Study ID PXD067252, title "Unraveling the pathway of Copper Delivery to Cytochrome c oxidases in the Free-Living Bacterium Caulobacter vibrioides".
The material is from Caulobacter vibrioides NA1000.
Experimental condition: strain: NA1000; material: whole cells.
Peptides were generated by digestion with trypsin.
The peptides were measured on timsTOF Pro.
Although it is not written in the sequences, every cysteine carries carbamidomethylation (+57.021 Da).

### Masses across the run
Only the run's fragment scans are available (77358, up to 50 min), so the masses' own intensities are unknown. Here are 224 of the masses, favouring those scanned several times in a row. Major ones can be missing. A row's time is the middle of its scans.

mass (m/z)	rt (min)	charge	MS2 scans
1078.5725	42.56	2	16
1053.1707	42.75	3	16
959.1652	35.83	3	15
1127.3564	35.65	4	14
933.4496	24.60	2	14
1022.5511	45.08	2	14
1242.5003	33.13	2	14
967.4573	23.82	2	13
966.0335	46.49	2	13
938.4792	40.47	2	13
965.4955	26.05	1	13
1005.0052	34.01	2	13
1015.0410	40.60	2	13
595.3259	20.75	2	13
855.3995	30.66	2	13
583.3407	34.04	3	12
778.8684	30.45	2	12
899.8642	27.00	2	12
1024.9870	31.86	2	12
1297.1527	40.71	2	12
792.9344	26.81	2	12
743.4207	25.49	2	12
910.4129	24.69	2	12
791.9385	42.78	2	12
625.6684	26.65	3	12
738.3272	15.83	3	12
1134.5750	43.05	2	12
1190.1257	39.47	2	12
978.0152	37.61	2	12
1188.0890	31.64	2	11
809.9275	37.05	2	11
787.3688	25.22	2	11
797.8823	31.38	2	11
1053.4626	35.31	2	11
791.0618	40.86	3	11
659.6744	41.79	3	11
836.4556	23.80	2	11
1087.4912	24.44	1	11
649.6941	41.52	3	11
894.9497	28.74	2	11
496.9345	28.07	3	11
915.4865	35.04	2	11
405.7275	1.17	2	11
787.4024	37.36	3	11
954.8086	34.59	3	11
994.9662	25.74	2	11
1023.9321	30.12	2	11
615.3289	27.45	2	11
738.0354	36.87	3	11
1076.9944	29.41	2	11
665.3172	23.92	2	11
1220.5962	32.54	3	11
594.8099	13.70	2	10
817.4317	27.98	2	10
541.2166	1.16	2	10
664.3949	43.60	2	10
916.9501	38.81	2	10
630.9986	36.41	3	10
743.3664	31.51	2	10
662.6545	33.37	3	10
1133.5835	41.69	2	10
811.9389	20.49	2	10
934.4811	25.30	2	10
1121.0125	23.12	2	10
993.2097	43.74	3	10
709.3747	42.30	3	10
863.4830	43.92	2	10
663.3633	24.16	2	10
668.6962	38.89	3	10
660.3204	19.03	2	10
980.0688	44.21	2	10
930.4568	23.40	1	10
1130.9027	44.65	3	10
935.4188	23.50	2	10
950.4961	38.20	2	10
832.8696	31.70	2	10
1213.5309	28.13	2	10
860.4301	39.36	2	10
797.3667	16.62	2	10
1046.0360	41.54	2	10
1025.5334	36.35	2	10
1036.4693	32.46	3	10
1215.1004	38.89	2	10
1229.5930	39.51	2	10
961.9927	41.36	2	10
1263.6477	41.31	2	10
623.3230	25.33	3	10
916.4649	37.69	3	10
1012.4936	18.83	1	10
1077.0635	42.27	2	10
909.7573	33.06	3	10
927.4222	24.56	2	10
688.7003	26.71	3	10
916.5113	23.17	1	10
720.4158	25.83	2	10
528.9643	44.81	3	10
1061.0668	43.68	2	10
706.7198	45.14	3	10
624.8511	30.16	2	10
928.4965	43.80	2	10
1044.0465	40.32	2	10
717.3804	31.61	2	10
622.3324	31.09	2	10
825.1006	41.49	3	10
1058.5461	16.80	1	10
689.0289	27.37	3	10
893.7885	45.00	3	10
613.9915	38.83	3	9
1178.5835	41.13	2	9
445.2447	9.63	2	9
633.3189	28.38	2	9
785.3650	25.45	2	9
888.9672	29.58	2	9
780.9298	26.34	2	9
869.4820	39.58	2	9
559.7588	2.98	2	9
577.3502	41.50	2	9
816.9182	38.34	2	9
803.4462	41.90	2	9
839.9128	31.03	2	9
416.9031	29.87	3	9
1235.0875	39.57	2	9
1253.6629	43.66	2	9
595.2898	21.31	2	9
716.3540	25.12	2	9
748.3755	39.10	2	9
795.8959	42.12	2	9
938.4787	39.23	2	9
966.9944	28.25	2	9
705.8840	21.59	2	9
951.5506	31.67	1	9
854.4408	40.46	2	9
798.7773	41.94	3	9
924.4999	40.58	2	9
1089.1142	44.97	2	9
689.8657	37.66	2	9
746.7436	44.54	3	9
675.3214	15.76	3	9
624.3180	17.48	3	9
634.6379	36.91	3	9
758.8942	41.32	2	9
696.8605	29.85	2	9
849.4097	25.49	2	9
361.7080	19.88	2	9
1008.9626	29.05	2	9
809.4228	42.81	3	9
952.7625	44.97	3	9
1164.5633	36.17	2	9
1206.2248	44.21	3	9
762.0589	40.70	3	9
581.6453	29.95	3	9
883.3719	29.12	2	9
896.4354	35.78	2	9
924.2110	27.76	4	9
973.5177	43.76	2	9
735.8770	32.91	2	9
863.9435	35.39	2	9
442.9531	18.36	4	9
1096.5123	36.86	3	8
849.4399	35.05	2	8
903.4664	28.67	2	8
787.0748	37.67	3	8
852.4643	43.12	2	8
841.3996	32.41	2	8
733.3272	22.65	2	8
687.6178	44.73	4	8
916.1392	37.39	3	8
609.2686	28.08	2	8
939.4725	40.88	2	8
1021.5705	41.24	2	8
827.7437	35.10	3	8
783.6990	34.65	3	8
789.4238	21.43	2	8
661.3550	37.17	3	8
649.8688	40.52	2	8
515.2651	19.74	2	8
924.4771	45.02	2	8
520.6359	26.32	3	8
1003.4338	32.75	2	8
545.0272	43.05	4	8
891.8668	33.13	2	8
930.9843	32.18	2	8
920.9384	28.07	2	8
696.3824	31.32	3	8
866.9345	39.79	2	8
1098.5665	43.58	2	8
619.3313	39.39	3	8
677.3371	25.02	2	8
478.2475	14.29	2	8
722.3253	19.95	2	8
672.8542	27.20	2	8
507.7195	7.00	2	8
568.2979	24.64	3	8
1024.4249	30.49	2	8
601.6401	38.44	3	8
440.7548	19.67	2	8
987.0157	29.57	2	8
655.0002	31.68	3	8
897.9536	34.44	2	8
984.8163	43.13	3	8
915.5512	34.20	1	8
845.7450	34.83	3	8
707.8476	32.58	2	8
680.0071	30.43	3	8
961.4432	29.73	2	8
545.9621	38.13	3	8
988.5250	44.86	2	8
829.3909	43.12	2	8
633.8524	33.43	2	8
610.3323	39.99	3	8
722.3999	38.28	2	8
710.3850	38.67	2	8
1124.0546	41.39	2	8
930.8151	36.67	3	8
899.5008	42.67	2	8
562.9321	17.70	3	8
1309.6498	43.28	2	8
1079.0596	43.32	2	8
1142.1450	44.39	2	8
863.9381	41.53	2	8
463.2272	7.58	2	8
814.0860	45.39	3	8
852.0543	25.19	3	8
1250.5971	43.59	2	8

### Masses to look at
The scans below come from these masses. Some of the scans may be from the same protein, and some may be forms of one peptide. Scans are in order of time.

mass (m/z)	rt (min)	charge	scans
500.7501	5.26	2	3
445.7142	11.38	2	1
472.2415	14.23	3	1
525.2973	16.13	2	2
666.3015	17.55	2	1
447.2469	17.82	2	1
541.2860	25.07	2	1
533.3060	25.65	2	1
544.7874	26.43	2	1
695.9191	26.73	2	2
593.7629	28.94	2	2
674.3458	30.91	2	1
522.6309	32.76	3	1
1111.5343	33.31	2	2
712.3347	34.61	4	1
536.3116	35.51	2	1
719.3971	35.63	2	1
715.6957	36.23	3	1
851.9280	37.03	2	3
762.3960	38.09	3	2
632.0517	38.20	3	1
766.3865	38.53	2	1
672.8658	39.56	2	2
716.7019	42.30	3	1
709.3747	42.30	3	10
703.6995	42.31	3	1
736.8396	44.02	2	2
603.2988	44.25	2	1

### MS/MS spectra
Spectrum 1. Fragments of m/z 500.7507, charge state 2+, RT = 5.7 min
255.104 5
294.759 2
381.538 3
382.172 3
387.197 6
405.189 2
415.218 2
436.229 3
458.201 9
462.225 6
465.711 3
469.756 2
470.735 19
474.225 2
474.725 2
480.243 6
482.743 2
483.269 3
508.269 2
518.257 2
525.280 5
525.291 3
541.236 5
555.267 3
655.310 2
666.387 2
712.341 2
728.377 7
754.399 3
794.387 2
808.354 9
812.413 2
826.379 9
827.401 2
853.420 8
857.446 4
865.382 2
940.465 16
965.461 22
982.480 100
Top hit: ERGDRPDR
Estimated confidence: 90%
Matched peaks: 387.197 = y(3) | 405.189 = b(7)-NH3++ | 436.229 = y(7)++ | 458.201 = b(4) | 525.291 = y(4)-H2O | 808.354 = b(7)-H2O | 826.379 = b(7)

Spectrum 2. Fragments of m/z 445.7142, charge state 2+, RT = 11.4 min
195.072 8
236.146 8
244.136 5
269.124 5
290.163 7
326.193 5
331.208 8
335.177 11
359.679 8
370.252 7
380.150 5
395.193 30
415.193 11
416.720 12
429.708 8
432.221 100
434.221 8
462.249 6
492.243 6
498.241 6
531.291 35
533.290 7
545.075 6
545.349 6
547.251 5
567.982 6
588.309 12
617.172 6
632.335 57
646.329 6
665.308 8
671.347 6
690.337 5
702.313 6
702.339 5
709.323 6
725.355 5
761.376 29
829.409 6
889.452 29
Top hit: EETVQER
Estimated confidence: 99%
Matched peaks: 415.193 = y(3)-NH3 | 432.221 = y(3) | 531.291 = y(4) | 632.335 = y(5) | 761.376 = y(6)

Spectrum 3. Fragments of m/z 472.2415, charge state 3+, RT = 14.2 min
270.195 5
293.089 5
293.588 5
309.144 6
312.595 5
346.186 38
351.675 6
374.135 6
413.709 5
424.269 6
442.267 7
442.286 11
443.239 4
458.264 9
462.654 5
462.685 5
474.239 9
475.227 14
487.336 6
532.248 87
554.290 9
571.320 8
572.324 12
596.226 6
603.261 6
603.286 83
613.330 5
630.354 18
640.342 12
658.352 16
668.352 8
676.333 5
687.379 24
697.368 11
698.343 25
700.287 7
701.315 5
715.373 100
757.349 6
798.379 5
Top hit: RLATESGPAGEGGGR
Estimated confidence: 99%
Matched peaks: 270.195 = b(2) | 346.186 = y(4) | 424.269 = b(4)-H2O | 475.227 = y(5) | 532.248 = y(6) | 554.290 = b(5)-NH3 | 571.320 = b(5) | 603.286 = y(7) | 630.354 = a(6) | 640.342 = b(6)-H2O | 658.352 = b(6) | 687.379 = a(7) | 697.368 = b(7)-H2O | 698.343 = b(7)-NH3 | 715.373 = b(7)

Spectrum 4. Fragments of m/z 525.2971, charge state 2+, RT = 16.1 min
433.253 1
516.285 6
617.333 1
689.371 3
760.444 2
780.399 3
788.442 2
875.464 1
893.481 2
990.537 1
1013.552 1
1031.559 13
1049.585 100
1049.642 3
Top hit: RLYQAGVSR
Estimated confidence: 90%
Matched peaks: 433.253 = b(3) | 516.285 = parent-H2O++ | 617.333 = y(6) | 689.371 = b(6) | 760.444 = a(7) | 780.399 = y(7) | 788.442 = b(7) | 875.464 = b(8) | 893.481 = y(8) | 1049.585 = parent

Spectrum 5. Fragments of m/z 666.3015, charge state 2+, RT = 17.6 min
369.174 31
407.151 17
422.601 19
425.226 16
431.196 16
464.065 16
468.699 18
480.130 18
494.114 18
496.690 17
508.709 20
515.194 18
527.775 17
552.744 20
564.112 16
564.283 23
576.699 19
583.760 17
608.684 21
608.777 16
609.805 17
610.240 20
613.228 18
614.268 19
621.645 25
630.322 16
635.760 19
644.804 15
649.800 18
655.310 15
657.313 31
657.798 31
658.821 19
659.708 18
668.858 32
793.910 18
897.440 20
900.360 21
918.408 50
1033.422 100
Top hit: not identified

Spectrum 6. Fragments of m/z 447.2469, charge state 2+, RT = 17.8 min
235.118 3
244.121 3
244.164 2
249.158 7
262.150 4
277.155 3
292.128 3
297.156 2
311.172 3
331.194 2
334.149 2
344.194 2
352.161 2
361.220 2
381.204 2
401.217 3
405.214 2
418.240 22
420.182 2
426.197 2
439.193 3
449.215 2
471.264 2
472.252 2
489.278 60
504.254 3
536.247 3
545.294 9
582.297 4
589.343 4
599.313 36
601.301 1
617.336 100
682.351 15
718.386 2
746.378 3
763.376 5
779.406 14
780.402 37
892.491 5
Against scan 4, the neutral mass is about 156.10 Da lighter. The peaks in common include scan 4's y(6) and y(7). Moved by the same mass: scan 4's b(3) to 277.155 (b(2) here).
Top hit: LYQAGVSR
Estimated confidence: 99%
Matched peaks: 249.158 = a(2) | 262.150 = y(2) | 277.155 = b(2) | 292.128 = internal YQ | 344.194 = y(3)-NH3 | 361.220 = y(3) | 401.217 = y(4)-NH3 | 405.214 = b(3) | 418.240 = y(4) | 471.264 = y(5)-H2O | 472.252 = y(5)-NH3 | 489.278 = y(5) | 617.336 = y(6) | 763.376 = y(7)-NH3 | 780.402 = y(7)
Apparently also in the isolation window: IPHVDSPK [z=2] - 244.164 = y(2) | 545.294 = y(5) | 682.351 = y(6) | 746.378 = b(7) | 779.406 = y(7)

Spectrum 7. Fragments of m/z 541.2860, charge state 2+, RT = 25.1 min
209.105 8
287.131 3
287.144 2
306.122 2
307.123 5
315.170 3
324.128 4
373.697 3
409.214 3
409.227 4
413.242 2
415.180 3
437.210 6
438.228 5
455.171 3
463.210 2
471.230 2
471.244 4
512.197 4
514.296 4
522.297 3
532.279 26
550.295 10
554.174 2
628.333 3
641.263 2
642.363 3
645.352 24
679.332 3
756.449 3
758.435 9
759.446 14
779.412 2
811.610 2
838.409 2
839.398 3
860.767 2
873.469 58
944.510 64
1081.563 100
Top hit: HADILEVER
Estimated confidence: 99%
Matched peaks: 209.105 = b(2) | 287.131 = y(2)-NH3 | 306.122 = b(3)-H2O | 324.128 = b(3) | 409.214 = a(4) | 437.210 = b(4) | 471.244 = internal DILE | 522.297 = a(5) | 532.279 = y(4) | 550.295 = b(5) | 628.333 = y(5)-NH3 | 645.352 = y(5) | 679.332 = b(6) | 758.435 = y(6) | 873.469 = y(7) | 944.510 = y(8) | 1081.563 = parent

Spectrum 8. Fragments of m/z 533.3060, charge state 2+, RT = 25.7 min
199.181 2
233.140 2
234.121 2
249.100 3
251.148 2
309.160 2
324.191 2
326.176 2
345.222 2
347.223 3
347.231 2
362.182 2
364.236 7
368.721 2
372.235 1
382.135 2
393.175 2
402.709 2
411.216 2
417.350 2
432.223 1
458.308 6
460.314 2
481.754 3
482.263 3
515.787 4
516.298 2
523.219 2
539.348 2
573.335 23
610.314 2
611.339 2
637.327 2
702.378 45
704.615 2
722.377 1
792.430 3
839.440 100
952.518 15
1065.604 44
Top hit: LLHQ(deam)DLAVR
Estimated confidence: 99%
Matched peaks: 199.181 = a(2) | 251.148 = internal LH | 345.222 = y(3) | 364.236 = b(3) | 382.135 = internal HQ(deam)D | 411.216 = y(7)-H2O++ | 458.308 = y(4) | 573.335 = y(5) | 702.378 = y(6) | 792.430 = b(7) | 839.440 = y(7) | 952.518 = y(8) | 1065.604 = parent

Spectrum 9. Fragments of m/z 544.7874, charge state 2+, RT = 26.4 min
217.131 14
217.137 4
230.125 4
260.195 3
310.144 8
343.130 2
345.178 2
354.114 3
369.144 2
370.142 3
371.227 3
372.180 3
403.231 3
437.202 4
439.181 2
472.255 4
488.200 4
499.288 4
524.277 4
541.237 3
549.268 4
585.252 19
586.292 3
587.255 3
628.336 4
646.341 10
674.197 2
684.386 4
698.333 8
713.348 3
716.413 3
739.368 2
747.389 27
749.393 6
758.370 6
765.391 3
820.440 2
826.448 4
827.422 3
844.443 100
Top hit: MIPTEQELK
Estimated confidence: 99%
Matched peaks: 217.137 = a(2) | 260.195 = y(2) | 371.227 = y(3)-H2O | 488.200 = internal TEQE | 499.288 = y(4)-H2O | 585.252 = internal PTEQE | 628.336 = y(5)-H2O | 646.341 = y(5) | 698.333 = internal PTEQEL | 747.389 = y(6) | 827.422 = y(7)-NH3 | 844.443 = y(7)

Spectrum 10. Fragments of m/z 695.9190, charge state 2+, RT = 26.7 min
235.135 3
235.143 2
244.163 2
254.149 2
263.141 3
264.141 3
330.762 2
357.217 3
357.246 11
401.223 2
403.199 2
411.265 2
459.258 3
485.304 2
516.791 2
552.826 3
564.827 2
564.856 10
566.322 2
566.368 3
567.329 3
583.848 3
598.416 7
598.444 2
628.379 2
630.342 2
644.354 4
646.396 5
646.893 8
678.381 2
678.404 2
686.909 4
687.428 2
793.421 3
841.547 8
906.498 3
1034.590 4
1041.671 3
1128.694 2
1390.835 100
Top hit: VYSSIKDLKPIK
Estimated confidence: 99%
Matched peaks: 235.143 = a(2) | 263.141 = b(2) | 357.217 = internal IKD | 357.246 = y(3) | 564.856 = y(10)++ | 566.322 = b(10)++ | 646.396 = y(11)++ | 678.381 = b(6) | 686.909 = parent-H2O++ | 793.421 = b(7) | 841.547 = y(7) | 906.498 = b(8) | 1034.590 = b(9) | 1041.671 = y(9) | 1128.694 = y(10) | 1390.835 = parent

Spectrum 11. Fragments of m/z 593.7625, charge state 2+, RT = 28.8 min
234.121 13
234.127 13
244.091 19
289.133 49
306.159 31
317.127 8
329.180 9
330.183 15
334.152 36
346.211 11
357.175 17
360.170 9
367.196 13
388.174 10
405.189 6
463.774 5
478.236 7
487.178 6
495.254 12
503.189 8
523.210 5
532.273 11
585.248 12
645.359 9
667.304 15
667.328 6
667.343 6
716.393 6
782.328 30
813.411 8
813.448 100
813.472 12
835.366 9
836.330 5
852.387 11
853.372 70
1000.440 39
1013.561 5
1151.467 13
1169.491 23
Top hit: WFADGN(deam)QYGK
Estimated confidence: 95%
Matched peaks: 244.091 = internal N(deam)Q | 306.159 = a(2) | 334.152 = b(2) | 367.196 = y(3) | 405.189 = b(3) | 478.236 = y(4)-NH3 | 495.254 = y(4) | 585.248 = parent-NH3++ | 667.304 = y(6) | 782.328 = y(7) | 835.366 = y(8)-H2O | 836.330 = y(8)-NH3 | 853.372 = y(8) | 1000.440 = y(9)

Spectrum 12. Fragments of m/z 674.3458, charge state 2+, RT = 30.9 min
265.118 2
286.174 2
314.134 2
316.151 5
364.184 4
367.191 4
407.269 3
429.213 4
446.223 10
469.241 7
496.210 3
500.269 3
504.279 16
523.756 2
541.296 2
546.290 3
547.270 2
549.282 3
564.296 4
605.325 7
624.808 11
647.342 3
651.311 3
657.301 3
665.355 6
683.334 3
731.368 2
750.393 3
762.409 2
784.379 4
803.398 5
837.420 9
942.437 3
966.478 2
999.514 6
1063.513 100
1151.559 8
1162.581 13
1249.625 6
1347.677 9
Top hit: TYVTVTPAAQPAE
Estimated confidence: 90%
Matched peaks: 265.118 = b(2) | 316.151 = y(3) | 364.184 = b(3) | 546.290 = b(5)-H2O | 564.296 = b(5) | 647.342 = b(6)-H2O | 665.355 = b(6) | 683.334 = y(7) | 762.409 = b(7) | 784.379 = y(8) | 966.478 = y(10)-H2O | 1347.677 = parent
Apparently also in the isolation window: SVVPESVM(ox)PPYK [z=2] - 286.174 = b(3) | 504.279 = y(4) | 651.311 = y(5) | 837.420 = y(7) | 1063.513 = y(9) | 1162.581 = y(10)

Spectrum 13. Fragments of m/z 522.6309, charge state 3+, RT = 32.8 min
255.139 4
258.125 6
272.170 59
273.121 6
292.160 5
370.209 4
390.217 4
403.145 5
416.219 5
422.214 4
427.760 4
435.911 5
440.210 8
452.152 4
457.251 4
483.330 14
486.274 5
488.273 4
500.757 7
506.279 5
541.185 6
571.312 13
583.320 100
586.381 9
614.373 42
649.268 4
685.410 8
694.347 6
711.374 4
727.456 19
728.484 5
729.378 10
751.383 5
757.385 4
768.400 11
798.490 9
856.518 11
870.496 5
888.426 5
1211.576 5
Top hit: KIVAAMLAGQPVDPR
Estimated confidence: 99%
Matched peaks: 272.170 = y(2) | 292.160 = y(5)++ | 370.209 = internal LAGQ | 440.210 = internal QPVD | 483.330 = b(5) | 486.274 = y(4) | 583.320 = y(5) | 614.373 = b(6) | 694.347 = y(6)-NH3 | 711.374 = y(6) | 727.456 = b(7) | 751.383 = y(7)-NH3 | 768.400 = y(7) | 798.490 = b(8)

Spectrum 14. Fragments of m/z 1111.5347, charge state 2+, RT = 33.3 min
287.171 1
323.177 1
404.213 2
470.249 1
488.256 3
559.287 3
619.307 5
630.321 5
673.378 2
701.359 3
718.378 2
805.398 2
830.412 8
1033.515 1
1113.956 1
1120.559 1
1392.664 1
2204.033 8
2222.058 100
Top hit: PTAFAAAAEGGSASVESVSGADAAK
Estimated confidence: 90%
Matched peaks: 404.213 = y(4) | 470.249 = b(5)-H2O | 488.256 = b(5) | 559.287 = b(6) | 619.307 = y(7) | 630.321 = b(7) | 701.359 = b(8) | 718.378 = y(8) | 805.398 = y(9) | 830.412 = b(9) | 1033.515 = y(11) | 1120.559 = y(12) | 1392.664 = y(16) | 2222.058 = parent

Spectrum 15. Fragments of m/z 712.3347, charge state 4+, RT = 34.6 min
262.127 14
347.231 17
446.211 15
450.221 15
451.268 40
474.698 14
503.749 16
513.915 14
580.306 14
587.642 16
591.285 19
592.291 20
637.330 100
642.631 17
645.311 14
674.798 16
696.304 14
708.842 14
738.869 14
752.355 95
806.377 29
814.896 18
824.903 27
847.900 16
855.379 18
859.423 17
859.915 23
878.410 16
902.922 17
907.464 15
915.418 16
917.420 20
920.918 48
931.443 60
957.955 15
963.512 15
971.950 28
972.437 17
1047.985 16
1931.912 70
Top hit: DVPHAASQVTPDREIDEAYDGELYR
Estimated confidence: 90%
Matched peaks: 451.268 = y(3) | 503.749 = b(10)++ | 580.306 = y(4) | 591.285 = b(6) | 637.330 = y(5) | 752.355 = y(6) | 806.377 = b(8) | 915.418 = y(7) | 920.918 = y(15)++ | 957.955 = b(18)-NH3++ | 1047.985 = b(19)++ | 1931.912 = b(18)

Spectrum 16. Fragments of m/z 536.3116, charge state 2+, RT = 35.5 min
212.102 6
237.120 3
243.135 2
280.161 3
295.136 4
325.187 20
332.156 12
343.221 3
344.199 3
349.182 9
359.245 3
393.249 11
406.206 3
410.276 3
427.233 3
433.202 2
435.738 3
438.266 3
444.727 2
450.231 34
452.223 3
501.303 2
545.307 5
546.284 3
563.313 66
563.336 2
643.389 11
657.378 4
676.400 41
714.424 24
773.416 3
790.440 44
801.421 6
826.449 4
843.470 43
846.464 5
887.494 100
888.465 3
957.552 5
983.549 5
Top hit: ALPNILTSSR
Estimated confidence: 99%
Matched peaks: 212.102 = internal PN | 325.187 = internal LPN | 332.156 = y(3)-NH3 | 349.182 = y(3) | 433.202 = y(4)-NH3 | 435.738 = y(8)-NH3++ | 450.231 = y(4) | 545.307 = y(5)-H2O | 546.284 = y(5)-NH3 | 563.313 = y(5) | 676.400 = y(6) | 773.416 = y(7)-NH3 | 790.440 = y(7) | 887.494 = y(8) | 983.549 = y(9)-NH3

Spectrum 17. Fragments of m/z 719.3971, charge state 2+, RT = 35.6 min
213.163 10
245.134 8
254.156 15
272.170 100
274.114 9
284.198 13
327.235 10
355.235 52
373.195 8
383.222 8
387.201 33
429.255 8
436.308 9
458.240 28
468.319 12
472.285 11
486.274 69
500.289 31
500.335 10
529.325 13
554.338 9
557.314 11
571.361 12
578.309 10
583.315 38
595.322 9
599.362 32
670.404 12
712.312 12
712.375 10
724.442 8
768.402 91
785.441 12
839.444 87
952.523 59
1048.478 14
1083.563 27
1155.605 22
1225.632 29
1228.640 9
Compared with scan 13, the neutral mass is about 128.09 Da lighter. Recurring here: that scan's y(2), y(5) and y(7). Shifted by that mass: scan 13's b(5) to 355.235 (b(4) here), b(6) to 486.274 (b(5) here), b(7) to 599.362 (b(6) here), b(8) to 670.404 (b(7) here).
Top hit: IVAAMLAGQPVDPR
Estimated confidence: 99%
Matched peaks: 213.163 = b(2) | 245.134 = internal ML | 272.170 = y(2) | 284.198 = b(3) | 355.235 = b(4) | 387.201 = y(3) | 486.274 = b(5) | 571.361 = a(6) | 583.315 = y(5) | 599.362 = b(6) | 670.404 = b(7) | 768.402 = y(7) | 839.444 = y(8) | 952.523 = b(10) | 1083.563 = y(10) | 1225.632 = y(12)

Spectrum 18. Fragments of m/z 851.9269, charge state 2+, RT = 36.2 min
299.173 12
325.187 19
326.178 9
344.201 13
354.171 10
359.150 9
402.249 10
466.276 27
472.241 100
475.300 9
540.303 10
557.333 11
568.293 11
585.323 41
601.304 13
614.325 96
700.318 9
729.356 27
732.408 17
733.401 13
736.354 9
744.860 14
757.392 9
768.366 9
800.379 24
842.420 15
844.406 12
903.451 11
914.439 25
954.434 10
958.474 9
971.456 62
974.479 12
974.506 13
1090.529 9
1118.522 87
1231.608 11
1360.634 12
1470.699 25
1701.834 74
Top hit: LTQELFGNADPDLNR
Estimated confidence: 99%
Matched peaks: 325.187 = b(3)-H2O | 402.249 = y(3) | 472.241 = b(4) | 557.333 = a(5) | 568.293 = b(5)-NH3 | 585.323 = b(5) | 614.325 = y(5) | 729.356 = y(6) | 736.354 = y(13)-NH3++ | 744.860 = y(13)++ | 800.379 = y(7) | 903.451 = b(8) | 914.439 = y(8) | 954.434 = y(9)-NH3 | 971.456 = y(9) | 974.506 = b(9) | 1118.522 = y(10) | 1231.608 = y(11) | 1360.634 = y(12) | 1470.699 = y(13)-H2O

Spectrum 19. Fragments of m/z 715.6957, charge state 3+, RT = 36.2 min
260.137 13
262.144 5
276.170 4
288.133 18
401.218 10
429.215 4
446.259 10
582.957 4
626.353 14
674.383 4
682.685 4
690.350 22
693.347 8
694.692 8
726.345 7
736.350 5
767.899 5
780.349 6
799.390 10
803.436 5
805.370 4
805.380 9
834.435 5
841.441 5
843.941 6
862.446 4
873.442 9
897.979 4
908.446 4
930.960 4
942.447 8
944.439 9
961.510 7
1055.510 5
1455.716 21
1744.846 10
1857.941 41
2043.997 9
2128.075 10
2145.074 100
Top hit: TWIFKGEVLEHDPM(ox)ALDK
Estimated confidence: 99%
Matched peaks: 260.137 = a(2) | 262.144 = y(2) | 276.170 = internal FK | 288.133 = b(2) | 401.218 = b(3) | 429.215 = internal PM(ox)AL | 446.259 = y(4) | 626.353 = y(6)-CH4SO | 690.350 = y(6) | 726.345 = y(13)-H2O++ | 767.899 = b(13)-H2O++ | 799.390 = y(14)++ | 805.380 = y(7) | 862.446 = b(7) | 942.447 = y(8) | 961.510 = b(8) | 1455.716 = b(12) | 1744.846 = y(15) | 1857.941 = y(16) | 2043.997 = y(17) | 2145.074 = parent

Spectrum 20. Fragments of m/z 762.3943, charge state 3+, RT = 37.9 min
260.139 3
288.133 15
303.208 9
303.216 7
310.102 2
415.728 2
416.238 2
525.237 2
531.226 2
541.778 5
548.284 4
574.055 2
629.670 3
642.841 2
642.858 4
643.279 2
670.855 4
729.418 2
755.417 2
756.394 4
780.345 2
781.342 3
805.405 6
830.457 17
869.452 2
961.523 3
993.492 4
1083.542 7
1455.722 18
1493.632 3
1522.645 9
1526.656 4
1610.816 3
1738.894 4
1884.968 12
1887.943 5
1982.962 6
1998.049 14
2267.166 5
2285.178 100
Against scan 19, the neutral mass is about 140.10 Da heavier. Recurring here: scan 19's b(2), b(8) and b(12). Shifted by that mass, divided by the ion's charge: scan 19's y(6) to 830.457 (y(7) here), y(14)++ to 869.452 (y(15)++ here), y(15) to 1884.968 (y(16) here), y(16) to 1998.049 (y(17) here).
Top hit: TWIFKGEVLEHDPMALDKR
Estimated confidence: 99%
Matched peaks: 260.139 = a(2) | 288.133 = b(2) | 303.216 = y(2) | 415.728 = y(7)++ | 541.778 = y(9)++ | 548.284 = b(4) | 670.855 = b(11)++ | 756.394 = parent-H2O+++ | 805.405 = y(14)++ | 830.457 = y(7) | 869.452 = y(15)++ | 961.523 = b(8) | 1083.542 = y(18)-H2O++ | 1455.722 = b(12) | 1884.968 = y(16) | 1982.962 = b(17) | 1998.049 = y(17) | 2285.178 = parent

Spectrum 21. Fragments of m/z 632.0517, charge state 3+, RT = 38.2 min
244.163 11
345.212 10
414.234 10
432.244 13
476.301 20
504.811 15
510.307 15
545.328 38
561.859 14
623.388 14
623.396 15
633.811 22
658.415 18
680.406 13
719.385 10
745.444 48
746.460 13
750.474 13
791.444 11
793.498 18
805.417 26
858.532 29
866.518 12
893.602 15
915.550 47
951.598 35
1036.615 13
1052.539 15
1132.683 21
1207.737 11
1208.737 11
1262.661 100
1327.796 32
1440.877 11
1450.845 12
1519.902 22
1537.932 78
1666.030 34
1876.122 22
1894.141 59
Top hit: DLKPIKNGLGISILSTPK
Estimated confidence: 99%
Matched peaks: 244.163 = y(2) | 345.212 = y(3) | 414.234 = y(4)-H2O | 432.244 = y(4) | 510.307 = internal PIKNG | 545.328 = y(5) | 623.388 = internal PIKNGL | 658.415 = y(6) | 745.444 = y(7) | 858.532 = y(8) | 866.518 = b(8) | 915.550 = y(9) | 1036.615 = b(10) | 1132.683 = b(11)-NH3 | 1327.796 = y(13) | 1440.877 = y(14) | 1519.902 = y(15)-H2O | 1537.932 = y(15) | 1666.030 = y(16) | 1894.141 = parent

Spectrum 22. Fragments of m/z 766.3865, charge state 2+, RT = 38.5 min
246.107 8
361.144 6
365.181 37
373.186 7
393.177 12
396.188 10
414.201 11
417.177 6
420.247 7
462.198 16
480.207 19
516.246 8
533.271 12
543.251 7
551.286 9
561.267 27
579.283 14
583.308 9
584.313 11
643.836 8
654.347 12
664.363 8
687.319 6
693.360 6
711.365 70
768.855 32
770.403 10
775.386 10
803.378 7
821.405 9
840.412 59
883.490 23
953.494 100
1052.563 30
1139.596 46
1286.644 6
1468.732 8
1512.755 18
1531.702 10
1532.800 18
Top hit: TSGFSVLEGAYSSVK
Estimated confidence: 99%
Matched peaks: 246.107 = b(3) | 365.181 = a(4) | 393.177 = b(4) | 420.247 = y(4) | 462.198 = b(5)-H2O | 480.207 = b(5) | 551.286 = a(6) | 561.267 = b(6)-H2O | 579.283 = b(6) | 583.308 = y(5) | 643.836 = y(12)++ | 654.347 = y(6) | 693.360 = y(7)-H2O | 711.365 = y(7) | 821.405 = b(8) | 840.412 = y(8) | 953.494 = y(9) | 1052.563 = y(10) | 1139.596 = y(11)

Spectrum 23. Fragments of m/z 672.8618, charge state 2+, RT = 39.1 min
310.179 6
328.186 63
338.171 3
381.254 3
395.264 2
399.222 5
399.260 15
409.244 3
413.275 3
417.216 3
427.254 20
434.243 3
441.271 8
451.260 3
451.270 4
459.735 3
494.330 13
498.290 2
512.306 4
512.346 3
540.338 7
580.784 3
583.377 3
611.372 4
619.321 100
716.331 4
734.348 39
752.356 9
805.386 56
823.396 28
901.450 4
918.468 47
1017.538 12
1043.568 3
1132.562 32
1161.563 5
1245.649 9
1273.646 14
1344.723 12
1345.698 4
Top hit: VLDVLADE(-h2o)GYIR
Estimated confidence: 85%
Other candidates: something unlisted (prob. 15%)
Matched peaks: 310.179 = b(3)-H2O | 328.186 = b(3) | 399.222 = internal DVLA | 399.260 = a(4) | 409.244 = b(4)-H2O | 427.254 = b(4) | 434.243 = y(3)-NH3 | 441.271 = internal LDVL | 451.270 = y(3) | 459.735 = y(8)++ | 512.346 = a(5) | 540.338 = b(5) | 583.377 = a(6) | 611.372 = b(6) | 619.321 = y(5) | 716.331 = y(6)-H2O | 734.348 = y(6) | 805.386 = y(7) | 901.450 = y(8)-NH3 | 918.468 = y(8) | 1017.538 = y(9) | 1132.562 = y(10) | 1245.649 = y(11) | 1344.723 = parent

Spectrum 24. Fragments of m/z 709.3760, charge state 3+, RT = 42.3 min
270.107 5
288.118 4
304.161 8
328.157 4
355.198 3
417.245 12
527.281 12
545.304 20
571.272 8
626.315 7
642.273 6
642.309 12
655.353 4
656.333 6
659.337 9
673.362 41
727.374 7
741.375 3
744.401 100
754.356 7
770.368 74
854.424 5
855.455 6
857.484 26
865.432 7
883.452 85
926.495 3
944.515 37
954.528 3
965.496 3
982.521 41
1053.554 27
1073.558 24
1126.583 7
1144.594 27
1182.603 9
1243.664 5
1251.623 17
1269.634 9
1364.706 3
Top hit: KPETDAQLVAESIAQQLER
Estimated confidence: 99%
Matched peaks: 270.107 = internal TDA-H2O | 288.118 = internal TDA | 304.161 = y(2) | 355.198 = b(3) | 417.245 = y(3) | 527.281 = b(10)++ | 545.304 = y(4) | 571.272 = b(5) | 626.315 = b(12)-H2O++ | 642.273 = internal PETDAQ | 642.309 = b(6) | 655.353 = y(5)-H2O | 656.333 = y(5)-NH3 | 673.362 = y(5) | 727.374 = b(14)++ | 744.401 = y(6) | 770.368 = b(7) | 855.455 = a(8) | 857.484 = y(7) | 883.452 = b(8) | 944.515 = y(8) | 954.528 = a(9) | 965.496 = b(9)-NH3 | 982.521 = b(9) | 1053.554 = b(10) | 1073.558 = y(9) | 1126.583 = y(10)-H2O | 1144.594 = y(10) | 1182.603 = b(11) | 1243.664 = y(11) | 1251.623 = b(12)-H2O | 1269.634 = b(12) | 1364.706 = b(13)-H2O

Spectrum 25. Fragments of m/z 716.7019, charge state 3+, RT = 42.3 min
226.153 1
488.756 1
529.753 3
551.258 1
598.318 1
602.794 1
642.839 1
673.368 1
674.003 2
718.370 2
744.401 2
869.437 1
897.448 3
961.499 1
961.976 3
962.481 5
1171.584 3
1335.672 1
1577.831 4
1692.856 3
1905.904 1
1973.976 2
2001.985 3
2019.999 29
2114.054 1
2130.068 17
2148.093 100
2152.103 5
Top hit: KPETDAQLVAESIAQQLER + a sodium ion in place of a proton (+21.982 Da) (site open)
Estimated confidence: 90%
Matched peaks: 226.153 = b(2) | 602.794 = b(11)++ | 673.368 = y(5) | 674.003 = y(18)+++ | 744.401 = y(6) | 897.448 = y(16)++ | 961.976 = y(17)++ | 962.481 = y(17)++ 13C | 1577.831 = y(14) | 1692.856 = y(15) | 1905.904 = y(17)-NH3 | 1973.976 = b(18) | 2001.985 = y(18)-H2O | 2019.999 = y(18) | 2148.093 = parent

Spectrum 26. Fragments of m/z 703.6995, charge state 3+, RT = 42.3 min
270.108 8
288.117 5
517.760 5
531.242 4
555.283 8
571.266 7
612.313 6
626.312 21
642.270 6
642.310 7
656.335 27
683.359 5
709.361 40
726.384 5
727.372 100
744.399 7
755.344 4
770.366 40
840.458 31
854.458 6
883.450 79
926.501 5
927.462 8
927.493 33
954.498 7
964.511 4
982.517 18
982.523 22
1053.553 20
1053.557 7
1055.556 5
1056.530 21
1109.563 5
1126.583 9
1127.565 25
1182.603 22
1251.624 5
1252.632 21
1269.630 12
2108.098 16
Top hit: no peptide assigned

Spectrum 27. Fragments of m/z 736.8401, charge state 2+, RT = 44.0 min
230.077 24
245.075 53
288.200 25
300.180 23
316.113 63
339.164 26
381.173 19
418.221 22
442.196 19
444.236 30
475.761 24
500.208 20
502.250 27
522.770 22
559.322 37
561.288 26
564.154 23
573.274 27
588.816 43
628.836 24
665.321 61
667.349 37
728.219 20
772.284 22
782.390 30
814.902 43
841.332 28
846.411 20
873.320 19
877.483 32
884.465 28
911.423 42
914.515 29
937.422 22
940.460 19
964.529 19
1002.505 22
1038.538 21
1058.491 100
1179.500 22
Top hit: DEAVFEDPFTFR
Estimated confidence: 99%
Matched peaks: 245.075 = b(2) | 316.113 = b(3) | 667.349 = y(5) | 782.390 = y(6) | 911.423 = y(7) | 1058.491 = y(8)

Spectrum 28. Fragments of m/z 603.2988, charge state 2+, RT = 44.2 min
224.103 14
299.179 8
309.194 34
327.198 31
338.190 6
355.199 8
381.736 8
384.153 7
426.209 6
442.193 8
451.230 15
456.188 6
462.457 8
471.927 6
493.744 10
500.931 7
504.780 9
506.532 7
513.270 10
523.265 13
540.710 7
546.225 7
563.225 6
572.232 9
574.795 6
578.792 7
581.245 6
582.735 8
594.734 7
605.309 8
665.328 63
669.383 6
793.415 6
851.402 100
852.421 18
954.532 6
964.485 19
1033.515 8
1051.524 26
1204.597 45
Top hit: GPSIWDVFER
Estimated confidence: 99%
Matched peaks: 224.103 = b(3)-H2O | 355.199 = b(4) | 426.209 = y(6)++ | 451.230 = y(3) | 523.265 = b(5)-H2O | 574.795 = y(9)++ | 665.328 = y(5) | 851.402 = y(6) | 964.485 = y(7) | 1033.515 = y(8)-H2O | 1051.524 = y(8)

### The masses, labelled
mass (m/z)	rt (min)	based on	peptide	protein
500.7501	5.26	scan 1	ERGDRPDR	rpsC
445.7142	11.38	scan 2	EETVQER	hfaE
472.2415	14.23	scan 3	RLATESGPAGEGGGR	rpsC
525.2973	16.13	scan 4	RLYQAGVSR	rpsC
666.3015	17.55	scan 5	unlabelled	-
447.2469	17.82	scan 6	LYQAGVSR	rpsC
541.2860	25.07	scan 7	HADILEVER	Cytochrome P450 (A0A0H3CA52)
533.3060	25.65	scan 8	LLHQ(deam)DLAVR	rpsC
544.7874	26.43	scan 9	MIPTEQELK	FecCD-family transporter protein (A0A0H3C6W6)
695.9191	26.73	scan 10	VYSSIKDLKPIK	rpsH
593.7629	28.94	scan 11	WFADGN(deam)QYGK	rpsC
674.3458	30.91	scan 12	TYVTVTPAAQPAE	rpmA
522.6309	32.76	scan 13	KIVAAMLAGQPVDPR	Cytochrome c domain membrane protein (A0A0H3C9R9)
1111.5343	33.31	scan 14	PTAFAAAAEGGSASVESVSGADAAK	Electron transfer flavoprotein subunit alpha (A0A0H3C7R1)
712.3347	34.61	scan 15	DVPHAASQVTPDREIDEAYDGELYR	hfaE
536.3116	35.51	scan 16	ALPNILTSSR	CDP-diacylglycerol--glycerol-3-phosphate 3-phosphatidyltransferase (A0A0H3CAH8)
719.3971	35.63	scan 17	IVAAMLAGQPVDPR	Cytochrome c domain membrane protein (A0A0H3C9R9)
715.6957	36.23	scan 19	TWIFKGEVLEHDPM(ox)ALDK	rpsC
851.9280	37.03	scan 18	LTQELFGNADPDLNR	Cytochrome P450 (A0A0H3CA52)
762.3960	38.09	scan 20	TWIFKGEVLEHDPMALDKR	rpsC
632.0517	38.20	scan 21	DLKPIKNGLGISILSTPK	rpsH
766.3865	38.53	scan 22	TSGFSVLEGAYSSVK	Uncharacterized protein (A0A0H3CDW3)
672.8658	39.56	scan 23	VLDVLADE(-h2o)GYIR	rpsH
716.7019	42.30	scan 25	KPETDAQLVAESIAQQLER with a sodium ion in place of a proton (+21.982 Da) (unlocalised)	rpsC
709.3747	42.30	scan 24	KPETDAQLVAESIAQQLER	rpsC
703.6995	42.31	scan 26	unlabelled	-
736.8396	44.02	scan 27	DEAVFEDPFTFR	Cytochrome P450 (A0A0H3CA52)
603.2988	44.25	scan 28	GPSIWDVFER	Beta-glucosidase (A0A0H3C9V1)

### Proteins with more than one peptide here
- Scans 1, 3, 4, 6, 8, 11, 19, 20, 24 and 25: 9 peptides of Small ribosomal subunit protein uS3 (rpsC, B8H4E0). These scans cover residues 22-40, 46-54, 108-126 and 200-240 of its 250 residues.
- Scans 2 and 15: 2 peptides of Holdfast attachment protein (hfaE, A0A0H3C9U6). These scans cover residues 171-195 and 285-291 of its 309 residues.
- Scans 7, 18 and 27: 3 peptides of Cytochrome P450 (CCNA_02579, A0A0H3CA52). These scans cover residues 53-61, 179-193 and 344-355 of its 424 residues.
- Scans 10, 21 and 23: 3 peptides of Small ribosomal subunit protein uS8 (rpsH, B8H4E8). These scans cover residues 36-47 and 87-110 of its 132 residues.
- Scans 13 and 17: 2 peptides of Cytochrome c domain membrane protein (CCNA_02690, A0A0H3C9R9). These scans cover residues 200-214 of its 395 residues.